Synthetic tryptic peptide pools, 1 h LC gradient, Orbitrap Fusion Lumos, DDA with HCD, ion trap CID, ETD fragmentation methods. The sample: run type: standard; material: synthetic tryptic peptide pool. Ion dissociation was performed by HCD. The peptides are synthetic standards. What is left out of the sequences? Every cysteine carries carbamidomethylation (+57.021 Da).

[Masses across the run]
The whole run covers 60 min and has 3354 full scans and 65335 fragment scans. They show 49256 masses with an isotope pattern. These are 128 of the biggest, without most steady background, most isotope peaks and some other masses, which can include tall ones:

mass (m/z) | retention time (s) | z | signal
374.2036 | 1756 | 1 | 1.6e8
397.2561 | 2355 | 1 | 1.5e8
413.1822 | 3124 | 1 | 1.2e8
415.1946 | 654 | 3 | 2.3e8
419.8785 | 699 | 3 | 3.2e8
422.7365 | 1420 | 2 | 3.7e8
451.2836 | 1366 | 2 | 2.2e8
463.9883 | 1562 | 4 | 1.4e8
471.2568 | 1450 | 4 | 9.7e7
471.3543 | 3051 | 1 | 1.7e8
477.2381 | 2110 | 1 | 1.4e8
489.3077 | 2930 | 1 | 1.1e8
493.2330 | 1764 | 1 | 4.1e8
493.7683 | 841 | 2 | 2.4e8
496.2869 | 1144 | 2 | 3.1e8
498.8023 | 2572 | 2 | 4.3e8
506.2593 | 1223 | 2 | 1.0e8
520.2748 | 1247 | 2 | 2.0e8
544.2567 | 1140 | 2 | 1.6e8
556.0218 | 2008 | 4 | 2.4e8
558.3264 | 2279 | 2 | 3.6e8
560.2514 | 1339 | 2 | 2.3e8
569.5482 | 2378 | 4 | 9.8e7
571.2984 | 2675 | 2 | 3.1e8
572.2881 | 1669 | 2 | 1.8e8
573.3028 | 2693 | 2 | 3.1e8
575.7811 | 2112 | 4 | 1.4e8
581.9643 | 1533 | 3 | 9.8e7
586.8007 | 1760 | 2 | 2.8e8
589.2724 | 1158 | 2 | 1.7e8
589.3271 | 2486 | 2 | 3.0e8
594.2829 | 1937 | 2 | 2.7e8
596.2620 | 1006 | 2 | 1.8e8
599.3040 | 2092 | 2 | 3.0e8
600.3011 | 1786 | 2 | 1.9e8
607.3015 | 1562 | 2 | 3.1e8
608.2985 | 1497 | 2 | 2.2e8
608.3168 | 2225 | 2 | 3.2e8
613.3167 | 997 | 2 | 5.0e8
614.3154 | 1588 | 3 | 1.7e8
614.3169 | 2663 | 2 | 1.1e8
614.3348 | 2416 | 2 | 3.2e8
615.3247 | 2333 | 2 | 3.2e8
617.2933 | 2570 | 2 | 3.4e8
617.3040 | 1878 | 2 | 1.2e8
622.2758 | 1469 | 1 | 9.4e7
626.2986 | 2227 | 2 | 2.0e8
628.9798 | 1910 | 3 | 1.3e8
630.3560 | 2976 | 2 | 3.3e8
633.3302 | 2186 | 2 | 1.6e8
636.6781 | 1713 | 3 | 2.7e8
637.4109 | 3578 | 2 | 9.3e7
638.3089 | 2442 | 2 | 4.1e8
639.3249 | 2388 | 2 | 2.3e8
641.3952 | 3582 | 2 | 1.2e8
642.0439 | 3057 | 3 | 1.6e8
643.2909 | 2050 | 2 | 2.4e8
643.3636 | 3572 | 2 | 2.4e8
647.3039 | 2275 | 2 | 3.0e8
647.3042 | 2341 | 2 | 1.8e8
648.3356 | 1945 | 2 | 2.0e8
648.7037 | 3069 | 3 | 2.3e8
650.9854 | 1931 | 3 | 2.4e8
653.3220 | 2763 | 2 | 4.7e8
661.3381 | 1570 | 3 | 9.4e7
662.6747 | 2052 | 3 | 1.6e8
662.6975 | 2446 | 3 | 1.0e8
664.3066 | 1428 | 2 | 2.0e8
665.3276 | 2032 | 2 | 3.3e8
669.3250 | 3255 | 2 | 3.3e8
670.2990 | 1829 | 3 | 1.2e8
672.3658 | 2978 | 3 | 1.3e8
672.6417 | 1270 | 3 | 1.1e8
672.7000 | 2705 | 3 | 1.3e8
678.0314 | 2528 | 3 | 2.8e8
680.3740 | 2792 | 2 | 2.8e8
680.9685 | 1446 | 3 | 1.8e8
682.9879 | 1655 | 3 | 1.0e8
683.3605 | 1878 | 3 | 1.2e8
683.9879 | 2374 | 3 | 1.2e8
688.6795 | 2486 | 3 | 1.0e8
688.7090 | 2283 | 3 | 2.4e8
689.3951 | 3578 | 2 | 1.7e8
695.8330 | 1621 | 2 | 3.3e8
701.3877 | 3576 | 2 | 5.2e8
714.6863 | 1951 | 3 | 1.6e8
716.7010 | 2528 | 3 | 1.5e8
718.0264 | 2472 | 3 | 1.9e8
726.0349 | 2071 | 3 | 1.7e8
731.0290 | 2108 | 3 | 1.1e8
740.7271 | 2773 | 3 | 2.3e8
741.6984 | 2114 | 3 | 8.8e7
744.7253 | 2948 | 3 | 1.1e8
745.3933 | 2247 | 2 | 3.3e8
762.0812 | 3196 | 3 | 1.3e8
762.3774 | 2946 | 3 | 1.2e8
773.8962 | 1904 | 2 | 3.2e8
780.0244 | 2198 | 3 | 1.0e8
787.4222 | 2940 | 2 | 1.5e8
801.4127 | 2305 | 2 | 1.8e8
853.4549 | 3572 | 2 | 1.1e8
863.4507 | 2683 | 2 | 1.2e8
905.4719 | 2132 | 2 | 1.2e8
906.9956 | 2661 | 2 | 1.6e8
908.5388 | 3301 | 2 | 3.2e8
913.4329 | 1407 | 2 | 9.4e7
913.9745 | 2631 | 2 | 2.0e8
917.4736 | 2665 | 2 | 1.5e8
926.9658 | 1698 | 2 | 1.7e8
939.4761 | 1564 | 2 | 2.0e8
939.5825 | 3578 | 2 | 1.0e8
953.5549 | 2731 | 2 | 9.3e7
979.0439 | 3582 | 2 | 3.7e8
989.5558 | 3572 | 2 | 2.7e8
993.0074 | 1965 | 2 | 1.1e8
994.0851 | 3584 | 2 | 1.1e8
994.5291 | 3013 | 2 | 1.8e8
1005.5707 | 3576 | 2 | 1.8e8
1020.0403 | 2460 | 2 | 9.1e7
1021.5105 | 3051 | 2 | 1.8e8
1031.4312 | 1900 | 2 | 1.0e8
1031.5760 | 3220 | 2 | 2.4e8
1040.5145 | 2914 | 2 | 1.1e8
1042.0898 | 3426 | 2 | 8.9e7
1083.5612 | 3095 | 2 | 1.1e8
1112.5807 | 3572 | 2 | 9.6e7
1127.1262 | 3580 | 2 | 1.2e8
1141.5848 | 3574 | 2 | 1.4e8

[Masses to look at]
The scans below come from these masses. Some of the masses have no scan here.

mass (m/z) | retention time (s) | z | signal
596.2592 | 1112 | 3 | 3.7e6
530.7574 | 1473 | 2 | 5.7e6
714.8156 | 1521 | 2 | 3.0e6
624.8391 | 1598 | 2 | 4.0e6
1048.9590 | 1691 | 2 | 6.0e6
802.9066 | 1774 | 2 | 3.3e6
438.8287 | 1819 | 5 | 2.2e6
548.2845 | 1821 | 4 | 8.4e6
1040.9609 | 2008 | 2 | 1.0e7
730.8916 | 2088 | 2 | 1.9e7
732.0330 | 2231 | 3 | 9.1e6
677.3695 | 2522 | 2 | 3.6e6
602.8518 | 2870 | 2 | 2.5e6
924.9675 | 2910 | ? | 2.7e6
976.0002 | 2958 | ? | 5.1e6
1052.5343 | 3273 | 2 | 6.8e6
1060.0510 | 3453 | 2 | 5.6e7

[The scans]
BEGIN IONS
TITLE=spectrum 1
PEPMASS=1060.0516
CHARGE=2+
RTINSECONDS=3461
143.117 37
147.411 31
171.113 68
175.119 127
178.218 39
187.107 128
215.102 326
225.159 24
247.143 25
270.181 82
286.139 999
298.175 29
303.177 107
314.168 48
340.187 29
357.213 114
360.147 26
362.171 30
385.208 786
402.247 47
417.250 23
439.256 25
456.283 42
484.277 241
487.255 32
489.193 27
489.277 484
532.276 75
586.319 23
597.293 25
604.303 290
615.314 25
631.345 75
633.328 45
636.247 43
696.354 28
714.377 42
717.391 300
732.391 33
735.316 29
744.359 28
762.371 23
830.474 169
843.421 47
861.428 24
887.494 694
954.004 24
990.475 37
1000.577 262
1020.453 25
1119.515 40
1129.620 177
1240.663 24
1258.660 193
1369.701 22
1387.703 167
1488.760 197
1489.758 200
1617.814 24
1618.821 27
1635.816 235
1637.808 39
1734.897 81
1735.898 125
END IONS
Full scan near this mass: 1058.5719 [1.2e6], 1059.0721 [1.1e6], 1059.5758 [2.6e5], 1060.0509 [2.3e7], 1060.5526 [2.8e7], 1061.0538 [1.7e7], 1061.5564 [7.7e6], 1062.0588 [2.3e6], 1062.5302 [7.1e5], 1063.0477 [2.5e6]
Leading candidate: DVAVVFTEEELGLLDSVQR
Estimated probability: 0.98
Other contenders: n/a
Peak assignments: 175.119 = y1 | 303.177 = y2 | 402.247 = y3 | 489.277 = y4 | 604.303 = y5 | 717.391 = y6 | 830.474 = y7 | 887.494 = y8 | 1000.577 = y9 | 1129.620 = y10 | 1258.660 = y11 | 1387.703 = y12 | 1488.760 = y13 | 1635.816 = y14 | 1734.897 = y15 | 215.102 = b2 | 286.139 = b3 | 385.208 = b4 | 484.277 = b5 | 631.345 = b6 | 732.391 = b7 | 861.428 = b8 | 990.475 = b9 | 1119.515 = b10 | 1369.701 = y12-H2O | 1617.814 = y14-H2O | 714.377 = b7-H2O | 843.421 = b8-H2O | 187.107 = a2 | 357.213 = a4 | 456.283 = a5 | 143.117 = VA-CO internal | 171.113 = VA internal | 247.143 = VF internal | 270.181 = VAV internal | 417.250 = AVVF internal | 1489.758 = y13 M+1 | 1618.821 = y14-H2O M+1 | 1735.898 = y15 M+1

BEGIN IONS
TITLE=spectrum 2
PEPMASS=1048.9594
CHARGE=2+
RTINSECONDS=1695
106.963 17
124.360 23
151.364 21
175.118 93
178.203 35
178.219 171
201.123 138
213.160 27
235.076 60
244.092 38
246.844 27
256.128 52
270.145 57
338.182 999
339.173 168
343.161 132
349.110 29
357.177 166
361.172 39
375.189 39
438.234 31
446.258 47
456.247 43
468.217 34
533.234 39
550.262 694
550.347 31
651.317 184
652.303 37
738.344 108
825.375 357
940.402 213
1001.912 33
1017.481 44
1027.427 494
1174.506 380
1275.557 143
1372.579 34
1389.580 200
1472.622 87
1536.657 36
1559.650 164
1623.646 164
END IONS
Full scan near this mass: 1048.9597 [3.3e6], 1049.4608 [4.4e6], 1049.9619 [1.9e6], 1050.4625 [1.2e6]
Leading candidate: LSSSVSM[+15.9949]NTFSDSSTPDYR
Estimated probability: 0.99
Other contenders: n/a
Peak assignments: 175.118 = y1 | 338.182 = y2 | 550.262 = y4 | 651.317 = y5 | 738.344 = y6 | 825.375 = y7 | 940.402 = y8 | 1027.427 = y9 | 1174.506 = y10 | 1275.557 = y11 | 1389.580 = y12 | 1536.657 = y13 | 1623.646 = y14 | 201.123 = b2 | 375.189 = b4 | 533.234 = y4-NH3 | 1372.579 = y12-NH3 | 1472.622 = y13-CH4SO | 1559.650 = y14-CH4SO | 270.145 = b3-H2O | 357.177 = b4-H2O | 456.247 = b5-H2O | 235.076 = SM[+15.9949] internal | 361.172 = SSSV internal

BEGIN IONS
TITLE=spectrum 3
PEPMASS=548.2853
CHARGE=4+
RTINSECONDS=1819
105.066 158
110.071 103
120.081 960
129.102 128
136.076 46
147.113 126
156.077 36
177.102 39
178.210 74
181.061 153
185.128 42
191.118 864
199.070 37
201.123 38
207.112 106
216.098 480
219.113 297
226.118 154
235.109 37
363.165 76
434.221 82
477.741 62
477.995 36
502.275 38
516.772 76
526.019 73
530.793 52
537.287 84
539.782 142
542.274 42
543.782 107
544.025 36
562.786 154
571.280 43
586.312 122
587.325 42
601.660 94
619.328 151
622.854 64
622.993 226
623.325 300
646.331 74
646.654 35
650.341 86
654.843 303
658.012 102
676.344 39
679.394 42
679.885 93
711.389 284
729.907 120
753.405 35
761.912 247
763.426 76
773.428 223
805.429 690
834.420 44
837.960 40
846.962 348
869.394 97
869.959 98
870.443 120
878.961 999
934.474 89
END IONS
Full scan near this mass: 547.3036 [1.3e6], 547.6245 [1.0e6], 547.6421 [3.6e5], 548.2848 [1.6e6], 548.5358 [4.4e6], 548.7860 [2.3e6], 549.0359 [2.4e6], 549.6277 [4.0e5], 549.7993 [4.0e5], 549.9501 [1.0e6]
Leading candidate: AFSQFSTLALHM[+15.9949]RIHTGEK
Estimated probability: 0.99
Other contenders: n/a
Peak assignments: 147.113 = y1 | 434.221 = y4 | 571.280 = y5 | 562.786 = y9²⁺ | 619.328 = y10²⁺ | 654.843 = y11²⁺ | 711.389 = y12²⁺ | 761.912 = y13²⁺ | 805.429 = y14²⁺ | 537.287 = y14³⁺ | 658.012 = y17³⁺ | 219.113 = b2 | 878.961 = b15²⁺ | 586.312 = b15³⁺ | 129.102 = y1-H2O | 530.793 = y9-CH4SO²⁺ | 587.325 = y10-CH4SO²⁺ | 622.854 = y11-CH4SO²⁺ | 646.331 = y11-NH3²⁺ | 679.394 = y12-CH4SO²⁺ | 729.907 = y13-CH4SO²⁺ | 753.405 = y13-NH3²⁺ | 773.428 = y14-CH4SO²⁺ | 934.474 = y16-NH3²⁺ | 870.443 = b15-NH3²⁺ | 191.118 = a2 | 543.782 = p-H2O⁴⁺ | 544.025 = p-NH3⁴⁺ | 185.128 = LA internal | 207.112 = FS-CO internal | 216.098 = SQ internal | 235.109 = FS internal | 363.165 = FSQ internal | 110.071 = imm(H) | 120.081 = imm(F)

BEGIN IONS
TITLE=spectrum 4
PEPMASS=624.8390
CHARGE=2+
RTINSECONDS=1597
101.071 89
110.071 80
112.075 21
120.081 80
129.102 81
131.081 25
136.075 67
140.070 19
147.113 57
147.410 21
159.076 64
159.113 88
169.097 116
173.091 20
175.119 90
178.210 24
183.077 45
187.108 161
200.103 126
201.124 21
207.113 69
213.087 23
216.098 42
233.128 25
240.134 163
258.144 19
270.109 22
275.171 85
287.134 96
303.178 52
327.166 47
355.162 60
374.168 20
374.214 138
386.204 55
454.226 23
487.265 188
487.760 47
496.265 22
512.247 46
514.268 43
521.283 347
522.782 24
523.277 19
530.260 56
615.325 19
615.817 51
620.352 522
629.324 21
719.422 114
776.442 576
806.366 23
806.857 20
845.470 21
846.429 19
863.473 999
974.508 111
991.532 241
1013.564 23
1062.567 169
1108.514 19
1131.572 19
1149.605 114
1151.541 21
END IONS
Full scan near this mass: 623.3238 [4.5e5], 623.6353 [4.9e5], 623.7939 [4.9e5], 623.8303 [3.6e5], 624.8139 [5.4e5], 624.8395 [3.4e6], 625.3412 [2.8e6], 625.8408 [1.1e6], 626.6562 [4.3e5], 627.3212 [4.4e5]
Leading candidate: VSAQSGVVFAQR
Estimated probability: 0.99
Other contenders: n/a
Peak assignments: 175.119 = y1 | 303.178 = y2 | 374.214 = y3 | 521.283 = y4 | 620.352 = y5 | 719.422 = y6 | 776.442 = y7 | 863.473 = y8 | 991.532 = y9 | 496.265 = y9²⁺ | 1062.567 = y10 | 1149.605 = y11 | 187.108 = b2 | 258.144 = b3 | 386.204 = b4 | 530.260 = b6 | 629.324 = b7 | 845.470 = y8-H2O | 974.508 = y9-NH3 | 487.265 = y9-H2O²⁺ | 487.760 = y9-NH3²⁺ | 522.782 = y10-H2O²⁺ | 523.277 = y10-NH3²⁺ | 169.097 = b2-H2O | 240.134 = b3-H2O | 512.247 = b6-H2O | 159.113 = a2 | 131.081 = SA-CO internal | 159.076 = SA internal | 200.103 = AQ internal | 216.098 = QS internal | 287.134 = SAQ internal | 374.168 = SAQS internal | 101.071 = imm(Q) | 120.081 = imm(F)

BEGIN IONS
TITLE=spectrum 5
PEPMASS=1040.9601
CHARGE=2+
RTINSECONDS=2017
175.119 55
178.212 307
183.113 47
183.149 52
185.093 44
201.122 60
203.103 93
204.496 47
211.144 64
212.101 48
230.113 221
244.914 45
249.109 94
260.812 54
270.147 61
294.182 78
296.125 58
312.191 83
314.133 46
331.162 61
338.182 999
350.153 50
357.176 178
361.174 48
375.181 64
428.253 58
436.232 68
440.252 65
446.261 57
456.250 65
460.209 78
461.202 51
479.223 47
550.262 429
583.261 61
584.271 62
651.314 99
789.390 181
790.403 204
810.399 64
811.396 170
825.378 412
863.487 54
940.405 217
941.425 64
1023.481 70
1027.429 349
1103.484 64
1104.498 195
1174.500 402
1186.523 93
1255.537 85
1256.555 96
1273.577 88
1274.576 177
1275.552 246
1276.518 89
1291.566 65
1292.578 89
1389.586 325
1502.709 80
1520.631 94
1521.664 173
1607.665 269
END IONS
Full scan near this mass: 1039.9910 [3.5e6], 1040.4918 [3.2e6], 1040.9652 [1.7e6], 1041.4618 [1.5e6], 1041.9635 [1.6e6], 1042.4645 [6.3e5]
Relative to scan 2, the neutral mass is about 16.00 Da lighter. Shared peaks include scan 2's y4, y5, y7, y8, y9, y10, y11 and y12. Moved by the same mass: that scan's y13 to 1520.631, y14 to 1607.665.
Leading candidate: LSSSVSMNTFSDSSTPDYR
Estimated probability: 0.99
Other contenders: n/a
Peak assignments: 175.119 = y1 | 338.182 = y2 | 550.262 = y4 | 651.314 = y5 | 825.378 = y7 | 940.405 = y8 | 1027.429 = y9 | 1174.500 = y10 | 1275.552 = y11 | 1389.586 = y12 | 1520.631 = y13 | 1607.665 = y14 | 201.122 = b2 | 375.181 = b4 | 1256.555 = b12 | 183.113 = b2-H2O | 270.147 = b3-H2O | 357.176 = b4-H2O | 456.250 = b5-H2O | 296.125 = TPD-H2O internal | 314.133 = TPD internal | 361.174 = SSSV internal

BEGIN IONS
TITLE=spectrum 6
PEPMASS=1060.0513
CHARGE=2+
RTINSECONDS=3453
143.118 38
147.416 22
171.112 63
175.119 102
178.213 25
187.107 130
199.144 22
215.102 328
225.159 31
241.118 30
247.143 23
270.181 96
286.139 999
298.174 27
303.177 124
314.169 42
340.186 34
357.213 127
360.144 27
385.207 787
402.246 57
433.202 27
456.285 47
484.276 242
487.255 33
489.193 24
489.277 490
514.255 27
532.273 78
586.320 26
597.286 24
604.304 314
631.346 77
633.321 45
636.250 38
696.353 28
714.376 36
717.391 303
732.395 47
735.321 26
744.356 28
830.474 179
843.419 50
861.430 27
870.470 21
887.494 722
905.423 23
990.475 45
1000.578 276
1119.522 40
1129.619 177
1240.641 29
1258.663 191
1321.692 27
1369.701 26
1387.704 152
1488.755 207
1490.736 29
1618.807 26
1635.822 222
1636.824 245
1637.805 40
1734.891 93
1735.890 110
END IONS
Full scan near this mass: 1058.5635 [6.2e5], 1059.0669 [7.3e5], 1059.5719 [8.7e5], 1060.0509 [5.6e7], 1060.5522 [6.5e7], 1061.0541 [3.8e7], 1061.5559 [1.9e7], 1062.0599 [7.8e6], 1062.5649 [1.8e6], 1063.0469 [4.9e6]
The same precursor as scan 1 and at about the same time. Shared peaks include that scan's y8, y9, y10, y11, y12, y13, y14 and y15.
Leading candidate: DVAVVFTEEELGLLDSVQR
Estimated probability: 0.98
Other contenders: n/a
Peak assignments: 175.119 = y1 | 303.177 = y2 | 402.246 = y3 | 489.277 = y4 | 604.304 = y5 | 717.391 = y6 | 830.474 = y7 | 887.494 = y8 | 1000.578 = y9 | 1129.619 = y10 | 1258.663 = y11 | 1387.704 = y12 | 1488.755 = y13 | 1635.822 = y14 | 1734.891 = y15 | 215.102 = b2 | 286.139 = b3 | 385.207 = b4 | 484.276 = b5 | 631.346 = b6 | 732.395 = b7 | 861.430 = b8 | 990.475 = b9 | 1119.522 = b10 | 870.470 = y8-NH3 | 1240.641 = y11-H2O | 1369.701 = y12-H2O | 1618.807 = y14-NH3 | 714.376 = b7-H2O | 843.419 = b8-H2O | 187.107 = a2 | 357.213 = a4 | 456.285 = a5 | 143.118 = VA-CO internal | 171.112 = VA internal | 199.144 = VV internal | 247.143 = VF internal | 270.181 = VAV internal | 360.144 = TEE internal | 1636.824 = y14 M+1 | 1637.805 = y14 M+2 | 1735.890 = y15 M+1

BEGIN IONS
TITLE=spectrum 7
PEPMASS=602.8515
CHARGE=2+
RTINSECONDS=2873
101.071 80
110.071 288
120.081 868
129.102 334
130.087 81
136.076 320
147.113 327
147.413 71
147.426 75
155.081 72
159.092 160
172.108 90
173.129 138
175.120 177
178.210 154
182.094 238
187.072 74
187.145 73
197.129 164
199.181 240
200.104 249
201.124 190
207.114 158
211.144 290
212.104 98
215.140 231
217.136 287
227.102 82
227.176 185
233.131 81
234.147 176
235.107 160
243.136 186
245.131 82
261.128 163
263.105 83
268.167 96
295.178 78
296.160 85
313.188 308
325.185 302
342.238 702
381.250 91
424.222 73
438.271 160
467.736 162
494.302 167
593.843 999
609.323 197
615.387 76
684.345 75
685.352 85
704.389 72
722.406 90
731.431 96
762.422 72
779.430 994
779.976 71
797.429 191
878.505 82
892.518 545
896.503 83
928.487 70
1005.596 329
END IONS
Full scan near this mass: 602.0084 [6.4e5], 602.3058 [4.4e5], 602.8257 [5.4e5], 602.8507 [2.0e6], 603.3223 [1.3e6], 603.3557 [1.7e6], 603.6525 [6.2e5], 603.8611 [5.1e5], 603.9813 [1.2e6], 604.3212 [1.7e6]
Leading candidate: QAIIGIDFLSK
Estimated probability: 0.99
Other contenders: n/a
Peak assignments: 147.113 = y1 | 234.147 = y2 | 494.302 = y4 | 609.323 = y5 | 722.406 = y6 | 779.430 = y7 | 892.518 = y8 | 1005.596 = y9 | 200.104 = b2 | 313.188 = b3 | 129.102 = y1-H2O | 130.087 = y1-NH3 | 704.389 = y6-H2O | 182.094 = b2-H2O | 295.178 = b3-H2O | 296.160 = b3-NH3 | 101.071 = a1 | 172.108 = a2 | 593.843 = p-H2O²⁺ | 173.129 = LS-CO internal | 199.181 = II-CO internal | 201.124 = LS internal | 227.176 = II internal | 235.107 = DF-CO internal | 263.105 = DF internal | 120.081 = imm(F)

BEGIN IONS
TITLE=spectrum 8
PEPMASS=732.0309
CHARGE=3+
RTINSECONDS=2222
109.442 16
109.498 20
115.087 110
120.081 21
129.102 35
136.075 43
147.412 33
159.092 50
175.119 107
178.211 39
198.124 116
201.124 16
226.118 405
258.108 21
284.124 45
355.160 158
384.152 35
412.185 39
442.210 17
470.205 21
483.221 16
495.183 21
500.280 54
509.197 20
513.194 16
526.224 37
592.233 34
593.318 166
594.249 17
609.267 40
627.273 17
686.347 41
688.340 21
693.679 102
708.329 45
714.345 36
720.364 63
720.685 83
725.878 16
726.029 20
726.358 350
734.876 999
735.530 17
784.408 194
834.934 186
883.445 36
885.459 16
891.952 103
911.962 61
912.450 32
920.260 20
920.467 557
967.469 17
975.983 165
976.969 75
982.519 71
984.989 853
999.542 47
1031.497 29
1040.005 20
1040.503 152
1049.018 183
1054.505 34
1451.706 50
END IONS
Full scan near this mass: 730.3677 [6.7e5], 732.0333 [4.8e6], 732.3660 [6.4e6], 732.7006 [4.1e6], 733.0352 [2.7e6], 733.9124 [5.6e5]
Leading candidate: PQEGNTVPGEWPWQASVRR
Estimated probability: 0.99
Other contenders: n/a
Peak assignments: 175.119 = y1 | 999.542 = y8 | 500.280 = y8²⁺ | 593.318 = y9²⁺ | 686.347 = y11²⁺ | 734.876 = y12²⁺ | 784.408 = y13²⁺ | 834.934 = y14²⁺ | 891.952 = y15²⁺ | 920.467 = y16²⁺ | 984.989 = y17²⁺ | 1049.018 = y18²⁺ | 226.118 = b2 | 355.160 = b3 | 412.185 = b4 | 526.224 = b5 | 627.273 = b6 | 885.459 = y7-NH3 | 982.519 = y8-NH3 | 1451.706 = y12-NH3 | 725.878 = y12-H2O²⁺ | 883.445 = y15-NH3²⁺ | 911.962 = y16-NH3²⁺ | 975.983 = y17-H2O²⁺ | 1040.005 = y18-H2O²⁺ | 1040.503 = y18-NH3²⁺ | 509.197 = b5-NH3 | 609.267 = b6-H2O | 708.329 = b7-H2O | 198.124 = a2 | 726.029 = p-H2O³⁺ | 201.124 = TV internal | 258.108 = QE internal | 284.124 = PGE internal | 470.205 = PGEW internal | 159.092 = imm(W) | 912.450 = y16-NH3²⁺ M+1

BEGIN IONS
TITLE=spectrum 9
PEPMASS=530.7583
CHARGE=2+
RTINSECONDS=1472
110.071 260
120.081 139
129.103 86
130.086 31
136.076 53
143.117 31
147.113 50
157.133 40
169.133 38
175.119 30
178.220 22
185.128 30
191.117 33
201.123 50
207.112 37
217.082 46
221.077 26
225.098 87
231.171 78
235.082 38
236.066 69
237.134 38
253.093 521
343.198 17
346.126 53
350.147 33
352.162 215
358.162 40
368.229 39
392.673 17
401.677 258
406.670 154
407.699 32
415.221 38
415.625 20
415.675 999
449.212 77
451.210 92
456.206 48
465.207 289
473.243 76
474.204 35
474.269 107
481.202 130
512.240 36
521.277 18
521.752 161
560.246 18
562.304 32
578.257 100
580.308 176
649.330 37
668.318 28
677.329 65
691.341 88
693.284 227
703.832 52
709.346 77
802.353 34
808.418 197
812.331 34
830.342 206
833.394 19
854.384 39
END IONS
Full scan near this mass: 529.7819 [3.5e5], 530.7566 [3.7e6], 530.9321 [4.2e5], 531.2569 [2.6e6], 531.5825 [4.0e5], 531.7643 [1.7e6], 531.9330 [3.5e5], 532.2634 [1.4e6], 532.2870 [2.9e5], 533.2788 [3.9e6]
Leading candidate: DHVEPDHVL
Estimated probability: 0.99
Other contenders: n/a
Peak assignments: 231.171 = y2 | 368.229 = y3 | 580.308 = y5 | 709.346 = y6 | 808.418 = y7 | 473.243 = y8²⁺ | 253.093 = b2 | 352.162 = b3 | 481.202 = b4 | 578.257 = b5 | 693.284 = b6 | 830.342 = b7 | 415.675 = b7²⁺ | 465.207 = b8²⁺ | 691.341 = y6-H2O | 235.082 = b2-H2O | 560.246 = b5-H2O | 812.331 = b7-H2O | 406.670 = b7-H2O²⁺ | 456.206 = b8-H2O²⁺ | 225.098 = a2 | 802.353 = a7 | 521.752 = p-H2O²⁺ | 237.134 = HV internal | 350.147 = PDH internal | 449.212 = PDHV internal | 110.071 = imm(H)

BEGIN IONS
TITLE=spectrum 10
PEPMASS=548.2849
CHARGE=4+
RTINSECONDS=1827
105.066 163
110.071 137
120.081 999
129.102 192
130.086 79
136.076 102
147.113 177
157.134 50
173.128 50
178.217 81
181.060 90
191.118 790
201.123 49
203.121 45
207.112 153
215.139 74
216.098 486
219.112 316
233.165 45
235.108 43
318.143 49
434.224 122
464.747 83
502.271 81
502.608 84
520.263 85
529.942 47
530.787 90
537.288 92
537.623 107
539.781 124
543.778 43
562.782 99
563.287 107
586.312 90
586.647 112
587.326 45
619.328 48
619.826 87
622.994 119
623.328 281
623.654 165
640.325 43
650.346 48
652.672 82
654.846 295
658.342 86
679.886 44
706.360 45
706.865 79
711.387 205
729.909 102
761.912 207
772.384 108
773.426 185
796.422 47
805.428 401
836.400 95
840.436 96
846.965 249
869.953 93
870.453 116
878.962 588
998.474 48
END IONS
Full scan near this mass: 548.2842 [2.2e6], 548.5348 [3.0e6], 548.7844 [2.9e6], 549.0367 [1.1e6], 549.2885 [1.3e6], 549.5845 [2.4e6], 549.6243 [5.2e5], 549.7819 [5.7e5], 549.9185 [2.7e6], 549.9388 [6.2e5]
The same precursor as scan 3 and at about the same time. Shared peaks include that scan's y4, y9²⁺, y10²⁺, y11²⁺, y12²⁺, y13²⁺, y14²⁺ and y14³⁺.
Leading candidate: AFSQFSTLALHM[+15.9949]RIHTGEK
Estimated probability: 0.99
Other contenders: n/a
Peak assignments: 147.113 = y1 | 434.224 = y4 | 562.782 = y9²⁺ | 619.328 = y10²⁺ | 654.846 = y11²⁺ | 711.387 = y12²⁺ | 761.912 = y13²⁺ | 805.428 = y14²⁺ | 537.288 = y14³⁺ | 219.112 = b2 | 878.962 = b15²⁺ | 129.102 = y1-H2O | 130.086 = y1-NH3 | 530.787 = y9-CH4SO²⁺ | 587.326 = y10-CH4SO²⁺ | 729.909 = y13-CH4SO²⁺ | 773.426 = y14-CH4SO²⁺ | 796.422 = y14-H2O²⁺ | 869.953 = b15-H2O²⁺ | 191.118 = a2 | 543.778 = p-H2O⁴⁺ | 207.112 = FS-CO internal | 215.139 = TL internal | 216.098 = SQ internal | 235.108 = FS internal | 110.071 = imm(H) | 120.081 = imm(F) | 537.623 = y14³⁺ M+1 | 563.287 = y9²⁺ M+1 | 870.453 = b15-H2O²⁺ M+1

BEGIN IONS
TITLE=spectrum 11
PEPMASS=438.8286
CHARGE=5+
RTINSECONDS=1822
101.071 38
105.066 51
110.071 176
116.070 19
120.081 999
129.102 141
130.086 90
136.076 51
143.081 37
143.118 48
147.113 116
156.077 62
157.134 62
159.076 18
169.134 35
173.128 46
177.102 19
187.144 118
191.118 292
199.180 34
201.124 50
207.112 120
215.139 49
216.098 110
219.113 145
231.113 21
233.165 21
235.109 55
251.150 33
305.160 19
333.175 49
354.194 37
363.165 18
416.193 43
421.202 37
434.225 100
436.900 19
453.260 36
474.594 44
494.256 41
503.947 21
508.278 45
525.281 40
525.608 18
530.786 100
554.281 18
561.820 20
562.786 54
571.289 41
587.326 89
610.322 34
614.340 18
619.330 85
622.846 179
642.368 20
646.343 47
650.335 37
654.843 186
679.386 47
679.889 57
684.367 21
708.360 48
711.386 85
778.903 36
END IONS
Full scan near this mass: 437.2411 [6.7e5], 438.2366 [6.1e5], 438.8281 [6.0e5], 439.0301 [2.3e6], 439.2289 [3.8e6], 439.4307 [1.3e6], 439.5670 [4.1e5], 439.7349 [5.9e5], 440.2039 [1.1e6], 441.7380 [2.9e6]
Same neutral mass as scan 10, at another charge and at about the same time. The peaks in common include scan 10's b2, y1, y4, y9²⁺, y10²⁺, y11²⁺ and y12²⁺.
Leading candidate: AFSQFSTLALHM[+15.9949]RIHTGEK
Estimated probability: 0.99
Other contenders: n/a
Peak assignments: 147.113 = y1 | 333.175 = y3 | 434.225 = y4 | 571.289 = y5 | 684.367 = y6 | 494.256 = y8²⁺ | 562.786 = y9²⁺ | 619.330 = y10²⁺ | 654.843 = y11²⁺ | 436.900 = y11³⁺ | 711.386 = y12²⁺ | 474.594 = y12³⁺ | 508.278 = y13³⁺ | 219.113 = b2 | 129.102 = y1-H2O | 130.086 = y1-NH3 | 530.786 = y9-CH4SO²⁺ | 587.326 = y10-CH4SO²⁺ | 610.322 = y10-H2O²⁺ | 622.846 = y11-CH4SO²⁺ | 679.386 = y12-CH4SO²⁺ | 416.193 = b4-H2O | 191.118 = a2 | 159.076 = TG internal | 187.144 = TL-CO internal | 207.112 = FS-CO internal | 215.139 = TL internal | 216.098 = SQ internal | 235.109 = FS internal | 251.150 = LH internal | 363.165 = FSQ internal | 554.281 = LHM[+15.9949]R internal | 101.071 = imm(Q) | 110.071 = imm(H) | 120.081 = imm(F) | 679.889 = y12-CH4SO²⁺ M+1

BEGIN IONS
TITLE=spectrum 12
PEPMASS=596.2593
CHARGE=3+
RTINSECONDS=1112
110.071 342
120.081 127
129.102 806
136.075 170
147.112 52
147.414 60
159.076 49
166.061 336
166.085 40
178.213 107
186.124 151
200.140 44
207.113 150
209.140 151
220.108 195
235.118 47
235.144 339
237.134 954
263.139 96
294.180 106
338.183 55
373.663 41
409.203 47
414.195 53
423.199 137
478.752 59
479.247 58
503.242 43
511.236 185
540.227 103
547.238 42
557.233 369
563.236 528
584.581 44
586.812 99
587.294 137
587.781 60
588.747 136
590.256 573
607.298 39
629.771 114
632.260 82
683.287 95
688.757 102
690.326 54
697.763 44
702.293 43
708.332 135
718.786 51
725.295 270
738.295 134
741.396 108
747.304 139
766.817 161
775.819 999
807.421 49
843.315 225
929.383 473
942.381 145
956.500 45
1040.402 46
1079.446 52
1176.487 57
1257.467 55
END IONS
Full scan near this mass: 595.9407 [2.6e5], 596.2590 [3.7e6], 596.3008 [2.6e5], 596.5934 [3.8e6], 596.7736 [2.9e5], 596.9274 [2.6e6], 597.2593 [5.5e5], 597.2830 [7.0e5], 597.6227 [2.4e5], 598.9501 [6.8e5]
Leading candidate: VHTGESPHVCGDCGKF
Estimated probability: 0.99
Other contenders: n/a
Peak assignments: 166.085 = y1 | 294.180 = y2 | 511.236 = y4 | 683.287 = y6 | 843.315 = y7 | 942.381 = y8 | 1079.446 = y9 | 540.227 = y9²⁺ | 1176.487 = y10 | 588.747 = y10²⁺ | 632.260 = y11²⁺ | 725.295 = y13²⁺ | 775.819 = y14²⁺ | 563.236 = y15³⁺ | 237.134 = b2 | 338.183 = b3 | 708.332 = b7 | 423.199 = b8²⁺ | 718.786 = b13²⁺ | 747.304 = b14²⁺ | 766.817 = y14-H2O²⁺ | 690.326 = b7-H2O | 414.195 = b8-H2O²⁺ | 629.771 = b12-H2O²⁺ | 738.295 = b14-H2O²⁺ | 209.140 = a2 | 590.256 = p-H2O³⁺ | 159.076 = TG internal | 186.124 = GK internal | 235.118 = PH internal | 110.071 = imm(H) | 120.081 = imm(F)

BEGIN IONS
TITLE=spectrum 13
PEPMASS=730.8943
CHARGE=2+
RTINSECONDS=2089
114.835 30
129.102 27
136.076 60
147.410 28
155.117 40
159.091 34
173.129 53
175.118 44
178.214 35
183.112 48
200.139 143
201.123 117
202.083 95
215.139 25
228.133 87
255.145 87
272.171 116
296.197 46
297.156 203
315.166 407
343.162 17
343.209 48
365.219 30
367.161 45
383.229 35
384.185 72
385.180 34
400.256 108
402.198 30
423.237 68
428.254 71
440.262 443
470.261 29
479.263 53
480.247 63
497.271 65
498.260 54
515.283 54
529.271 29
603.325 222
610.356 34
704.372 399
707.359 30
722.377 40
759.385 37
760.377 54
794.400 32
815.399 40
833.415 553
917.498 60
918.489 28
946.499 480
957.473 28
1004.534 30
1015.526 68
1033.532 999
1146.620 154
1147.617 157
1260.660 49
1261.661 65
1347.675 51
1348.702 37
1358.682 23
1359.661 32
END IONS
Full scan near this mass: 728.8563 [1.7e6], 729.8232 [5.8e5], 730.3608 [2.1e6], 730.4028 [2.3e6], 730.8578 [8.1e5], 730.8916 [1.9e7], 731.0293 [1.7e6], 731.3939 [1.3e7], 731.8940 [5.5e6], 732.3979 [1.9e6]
Leading candidate: LSNLSLETYPAPR
Estimated probability: 0.99
Other contenders: n/a
Peak assignments: 175.118 = y1 | 272.171 = y2 | 343.209 = y3 | 440.262 = y4 | 603.325 = y5 | 704.372 = y6 | 833.415 = y7 | 946.499 = y8 | 1033.532 = y9 | 1146.620 = y10 | 1260.660 = y11 | 201.123 = b2 | 315.166 = b3 | 428.254 = b4 | 515.283 = b5 | 255.145 = y2-NH3 | 423.237 = y4-NH3 | 815.399 = y7-H2O | 1015.526 = y9-H2O | 183.112 = b2-H2O | 297.156 = b3-H2O | 497.271 = b5-H2O | 498.260 = b5-NH3 | 610.356 = b6-H2O | 173.129 = a2 | 400.256 = a4 | 722.377 = p-NH3²⁺ | 200.139 = NL-CO internal | 202.083 = SN internal | 228.133 = NL internal | 402.198 = SNLS internal | 136.076 = imm(Y) | 1147.617 = y10 M+1 | 1261.661 = y11 M+1
Probably co-isolated: ANLHMNLYETSPLTQTTEK [z=3] - 707.359 = y6 | 794.400 = b7 | 917.498 = y8 | 957.473 = b8 | 1004.534 = y9

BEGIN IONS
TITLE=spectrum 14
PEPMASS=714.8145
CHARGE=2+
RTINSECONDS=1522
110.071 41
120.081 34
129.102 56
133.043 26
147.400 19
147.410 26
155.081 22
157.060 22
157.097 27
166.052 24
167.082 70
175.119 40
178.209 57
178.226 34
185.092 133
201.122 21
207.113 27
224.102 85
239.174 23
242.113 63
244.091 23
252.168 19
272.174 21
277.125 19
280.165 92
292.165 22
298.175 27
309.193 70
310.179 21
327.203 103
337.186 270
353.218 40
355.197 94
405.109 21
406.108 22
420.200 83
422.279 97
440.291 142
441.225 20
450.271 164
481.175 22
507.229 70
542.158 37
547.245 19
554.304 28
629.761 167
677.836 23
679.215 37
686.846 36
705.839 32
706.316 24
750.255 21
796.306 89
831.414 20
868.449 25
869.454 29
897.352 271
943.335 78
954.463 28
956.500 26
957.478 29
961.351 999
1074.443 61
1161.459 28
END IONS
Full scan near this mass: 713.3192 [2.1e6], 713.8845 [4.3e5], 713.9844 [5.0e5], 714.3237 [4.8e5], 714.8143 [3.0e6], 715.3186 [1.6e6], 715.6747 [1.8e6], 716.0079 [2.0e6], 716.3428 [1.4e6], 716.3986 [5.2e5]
Leading candidate: LGPSIPNAHSCEM[+15.9949]
Estimated probability: 0.99
Other contenders: n/a
Peak assignments: 166.052 = y1 | 542.158 = y4 | 679.215 = y5 | 750.255 = y6 | 961.351 = y8 | 481.175 = y8²⁺ | 1074.443 = y9 | 1161.459 = y10 | 629.761 = y11²⁺ | 355.197 = b4 | 897.352 = y8-CH4SO | 943.335 = y8-H2O | 337.186 = b4-H2O | 450.271 = b5-H2O | 869.454 = b9-H2O | 956.500 = b10-H2O | 957.478 = b10-NH3 | 327.203 = a4 | 155.081 = GP internal | 157.097 = PS-CO internal | 167.082 = PS-H2O internal | 185.092 = PS internal | 201.122 = SI internal | 224.102 = GPS-H2O internal | 242.113 = GPS internal | 280.165 = PSI-H2O internal | 298.175 = PSI internal | 420.200 = PNAH internal | 507.229 = PNAHS internal | 110.071 = imm(H) | 133.043 = imm(C(cam))

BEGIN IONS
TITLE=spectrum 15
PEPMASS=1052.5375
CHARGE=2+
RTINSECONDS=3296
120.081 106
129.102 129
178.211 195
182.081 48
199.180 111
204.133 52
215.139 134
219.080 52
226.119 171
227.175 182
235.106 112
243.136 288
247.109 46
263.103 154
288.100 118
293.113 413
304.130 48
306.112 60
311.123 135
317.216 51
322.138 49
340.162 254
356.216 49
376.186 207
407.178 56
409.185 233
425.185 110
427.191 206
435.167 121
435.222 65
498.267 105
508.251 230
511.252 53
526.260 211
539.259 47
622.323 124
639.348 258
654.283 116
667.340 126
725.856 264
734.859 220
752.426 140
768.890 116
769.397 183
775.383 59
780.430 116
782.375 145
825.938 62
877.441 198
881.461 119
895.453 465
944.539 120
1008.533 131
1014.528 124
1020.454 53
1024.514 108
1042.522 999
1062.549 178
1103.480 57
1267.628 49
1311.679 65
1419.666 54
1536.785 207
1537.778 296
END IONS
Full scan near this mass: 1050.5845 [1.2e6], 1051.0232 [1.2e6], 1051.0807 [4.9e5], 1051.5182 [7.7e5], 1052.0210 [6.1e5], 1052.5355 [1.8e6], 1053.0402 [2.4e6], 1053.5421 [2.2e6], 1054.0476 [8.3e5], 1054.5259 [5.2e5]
Leading candidate: FDIYDKLFPQNSVIIEY
Estimated probability: 0.99
Other contenders: n/a
Peak assignments: 182.081 = y1 | 311.123 = y2 | 1062.549 = y9 | 263.103 = b2 | 376.186 = b3 | 654.283 = b5 | 782.375 = b6 | 895.453 = b7 | 1042.522 = b8 | 1267.628 = b10 | 734.859 = b12²⁺ | 293.113 = y2-H2O | 877.441 = b7-H2O | 1024.514 = b8-H2O | 725.856 = b12-H2O²⁺ | 775.383 = b13-H2O²⁺ | 235.106 = a2 | 1014.528 = a8 | 199.180 = II-CO internal | 215.139 = IE-CO internal | 226.119 = PQ internal | 227.175 = II internal | 243.136 = IE internal | 340.162 = PQN internal | 356.216 = IIE internal | 427.191 = PQNS internal | 526.260 = PQNSV internal | 639.348 = PQNSVI internal | 120.081 = imm(F)

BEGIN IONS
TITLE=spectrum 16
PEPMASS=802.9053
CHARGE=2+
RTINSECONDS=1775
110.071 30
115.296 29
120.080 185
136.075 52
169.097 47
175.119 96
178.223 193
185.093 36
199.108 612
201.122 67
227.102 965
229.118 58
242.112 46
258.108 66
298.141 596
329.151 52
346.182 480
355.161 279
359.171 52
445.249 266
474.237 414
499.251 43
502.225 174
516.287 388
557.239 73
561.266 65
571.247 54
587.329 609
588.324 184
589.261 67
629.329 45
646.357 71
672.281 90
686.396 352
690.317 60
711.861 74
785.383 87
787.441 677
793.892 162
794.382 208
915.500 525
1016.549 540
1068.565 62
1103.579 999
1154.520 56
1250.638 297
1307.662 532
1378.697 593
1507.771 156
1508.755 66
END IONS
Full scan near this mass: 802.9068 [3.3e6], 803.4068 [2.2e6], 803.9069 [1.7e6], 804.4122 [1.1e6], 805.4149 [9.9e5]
Leading candidate: PEAGFSTQTVAAVGNR
Estimated probability: 0.99
Other contenders: n/a
Peak assignments: 175.119 = y1 | 346.182 = y3 | 445.249 = y4 | 516.287 = y5 | 587.329 = y6 | 686.396 = y7 | 787.441 = y8 | 915.500 = y9 | 1016.549 = y10 | 1103.579 = y11 | 1250.638 = y12 | 1307.662 = y13 | 1378.697 = y14 | 1507.771 = y15 | 227.102 = b2 | 298.141 = b3 | 355.161 = b4 | 502.225 = b5 | 589.261 = b6 | 690.317 = b7 | 329.151 = y3-NH3 | 499.251 = y5-NH3 | 571.247 = b6-H2O | 199.108 = a2 | 474.237 = a5 | 561.266 = a6 | 793.892 = p-H2O²⁺ | 794.382 = p-NH3²⁺ | 201.122 = TV internal | 258.108 = EAG internal | 120.080 = imm(F) | 588.324 = y6 M+1 | 1508.755 = y15 M+1

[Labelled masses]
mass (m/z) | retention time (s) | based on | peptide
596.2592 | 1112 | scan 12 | VHTGESPHVCGDCGKF
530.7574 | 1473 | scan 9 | DHVEPDHVL
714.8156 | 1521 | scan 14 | LGPSIPNAHSCEM[+15.9949]
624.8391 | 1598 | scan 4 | VSAQSGVVFAQR
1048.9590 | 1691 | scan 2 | LSSSVSM[+15.9949]NTFSDSSTPDYR
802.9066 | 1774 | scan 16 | PEAGFSTQTVAAVGNR
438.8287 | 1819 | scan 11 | AFSQFSTLALHM[+15.9949]RIHTGEK
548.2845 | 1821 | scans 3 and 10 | AFSQFSTLALHM[+15.9949]RIHTGEK
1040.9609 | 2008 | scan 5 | LSSSVSMNTFSDSSTPDYR
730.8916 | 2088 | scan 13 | LSNLSLETYPAPR
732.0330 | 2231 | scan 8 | PQEGNTVPGEWPWQASVRR
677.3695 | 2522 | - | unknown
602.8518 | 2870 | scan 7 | QAIIGIDFLSK
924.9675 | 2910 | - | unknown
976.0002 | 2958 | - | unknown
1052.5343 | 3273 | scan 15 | FDIYDKLFPQNSVIIEY
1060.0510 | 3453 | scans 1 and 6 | DVAVVFTEEELGLLDSVQR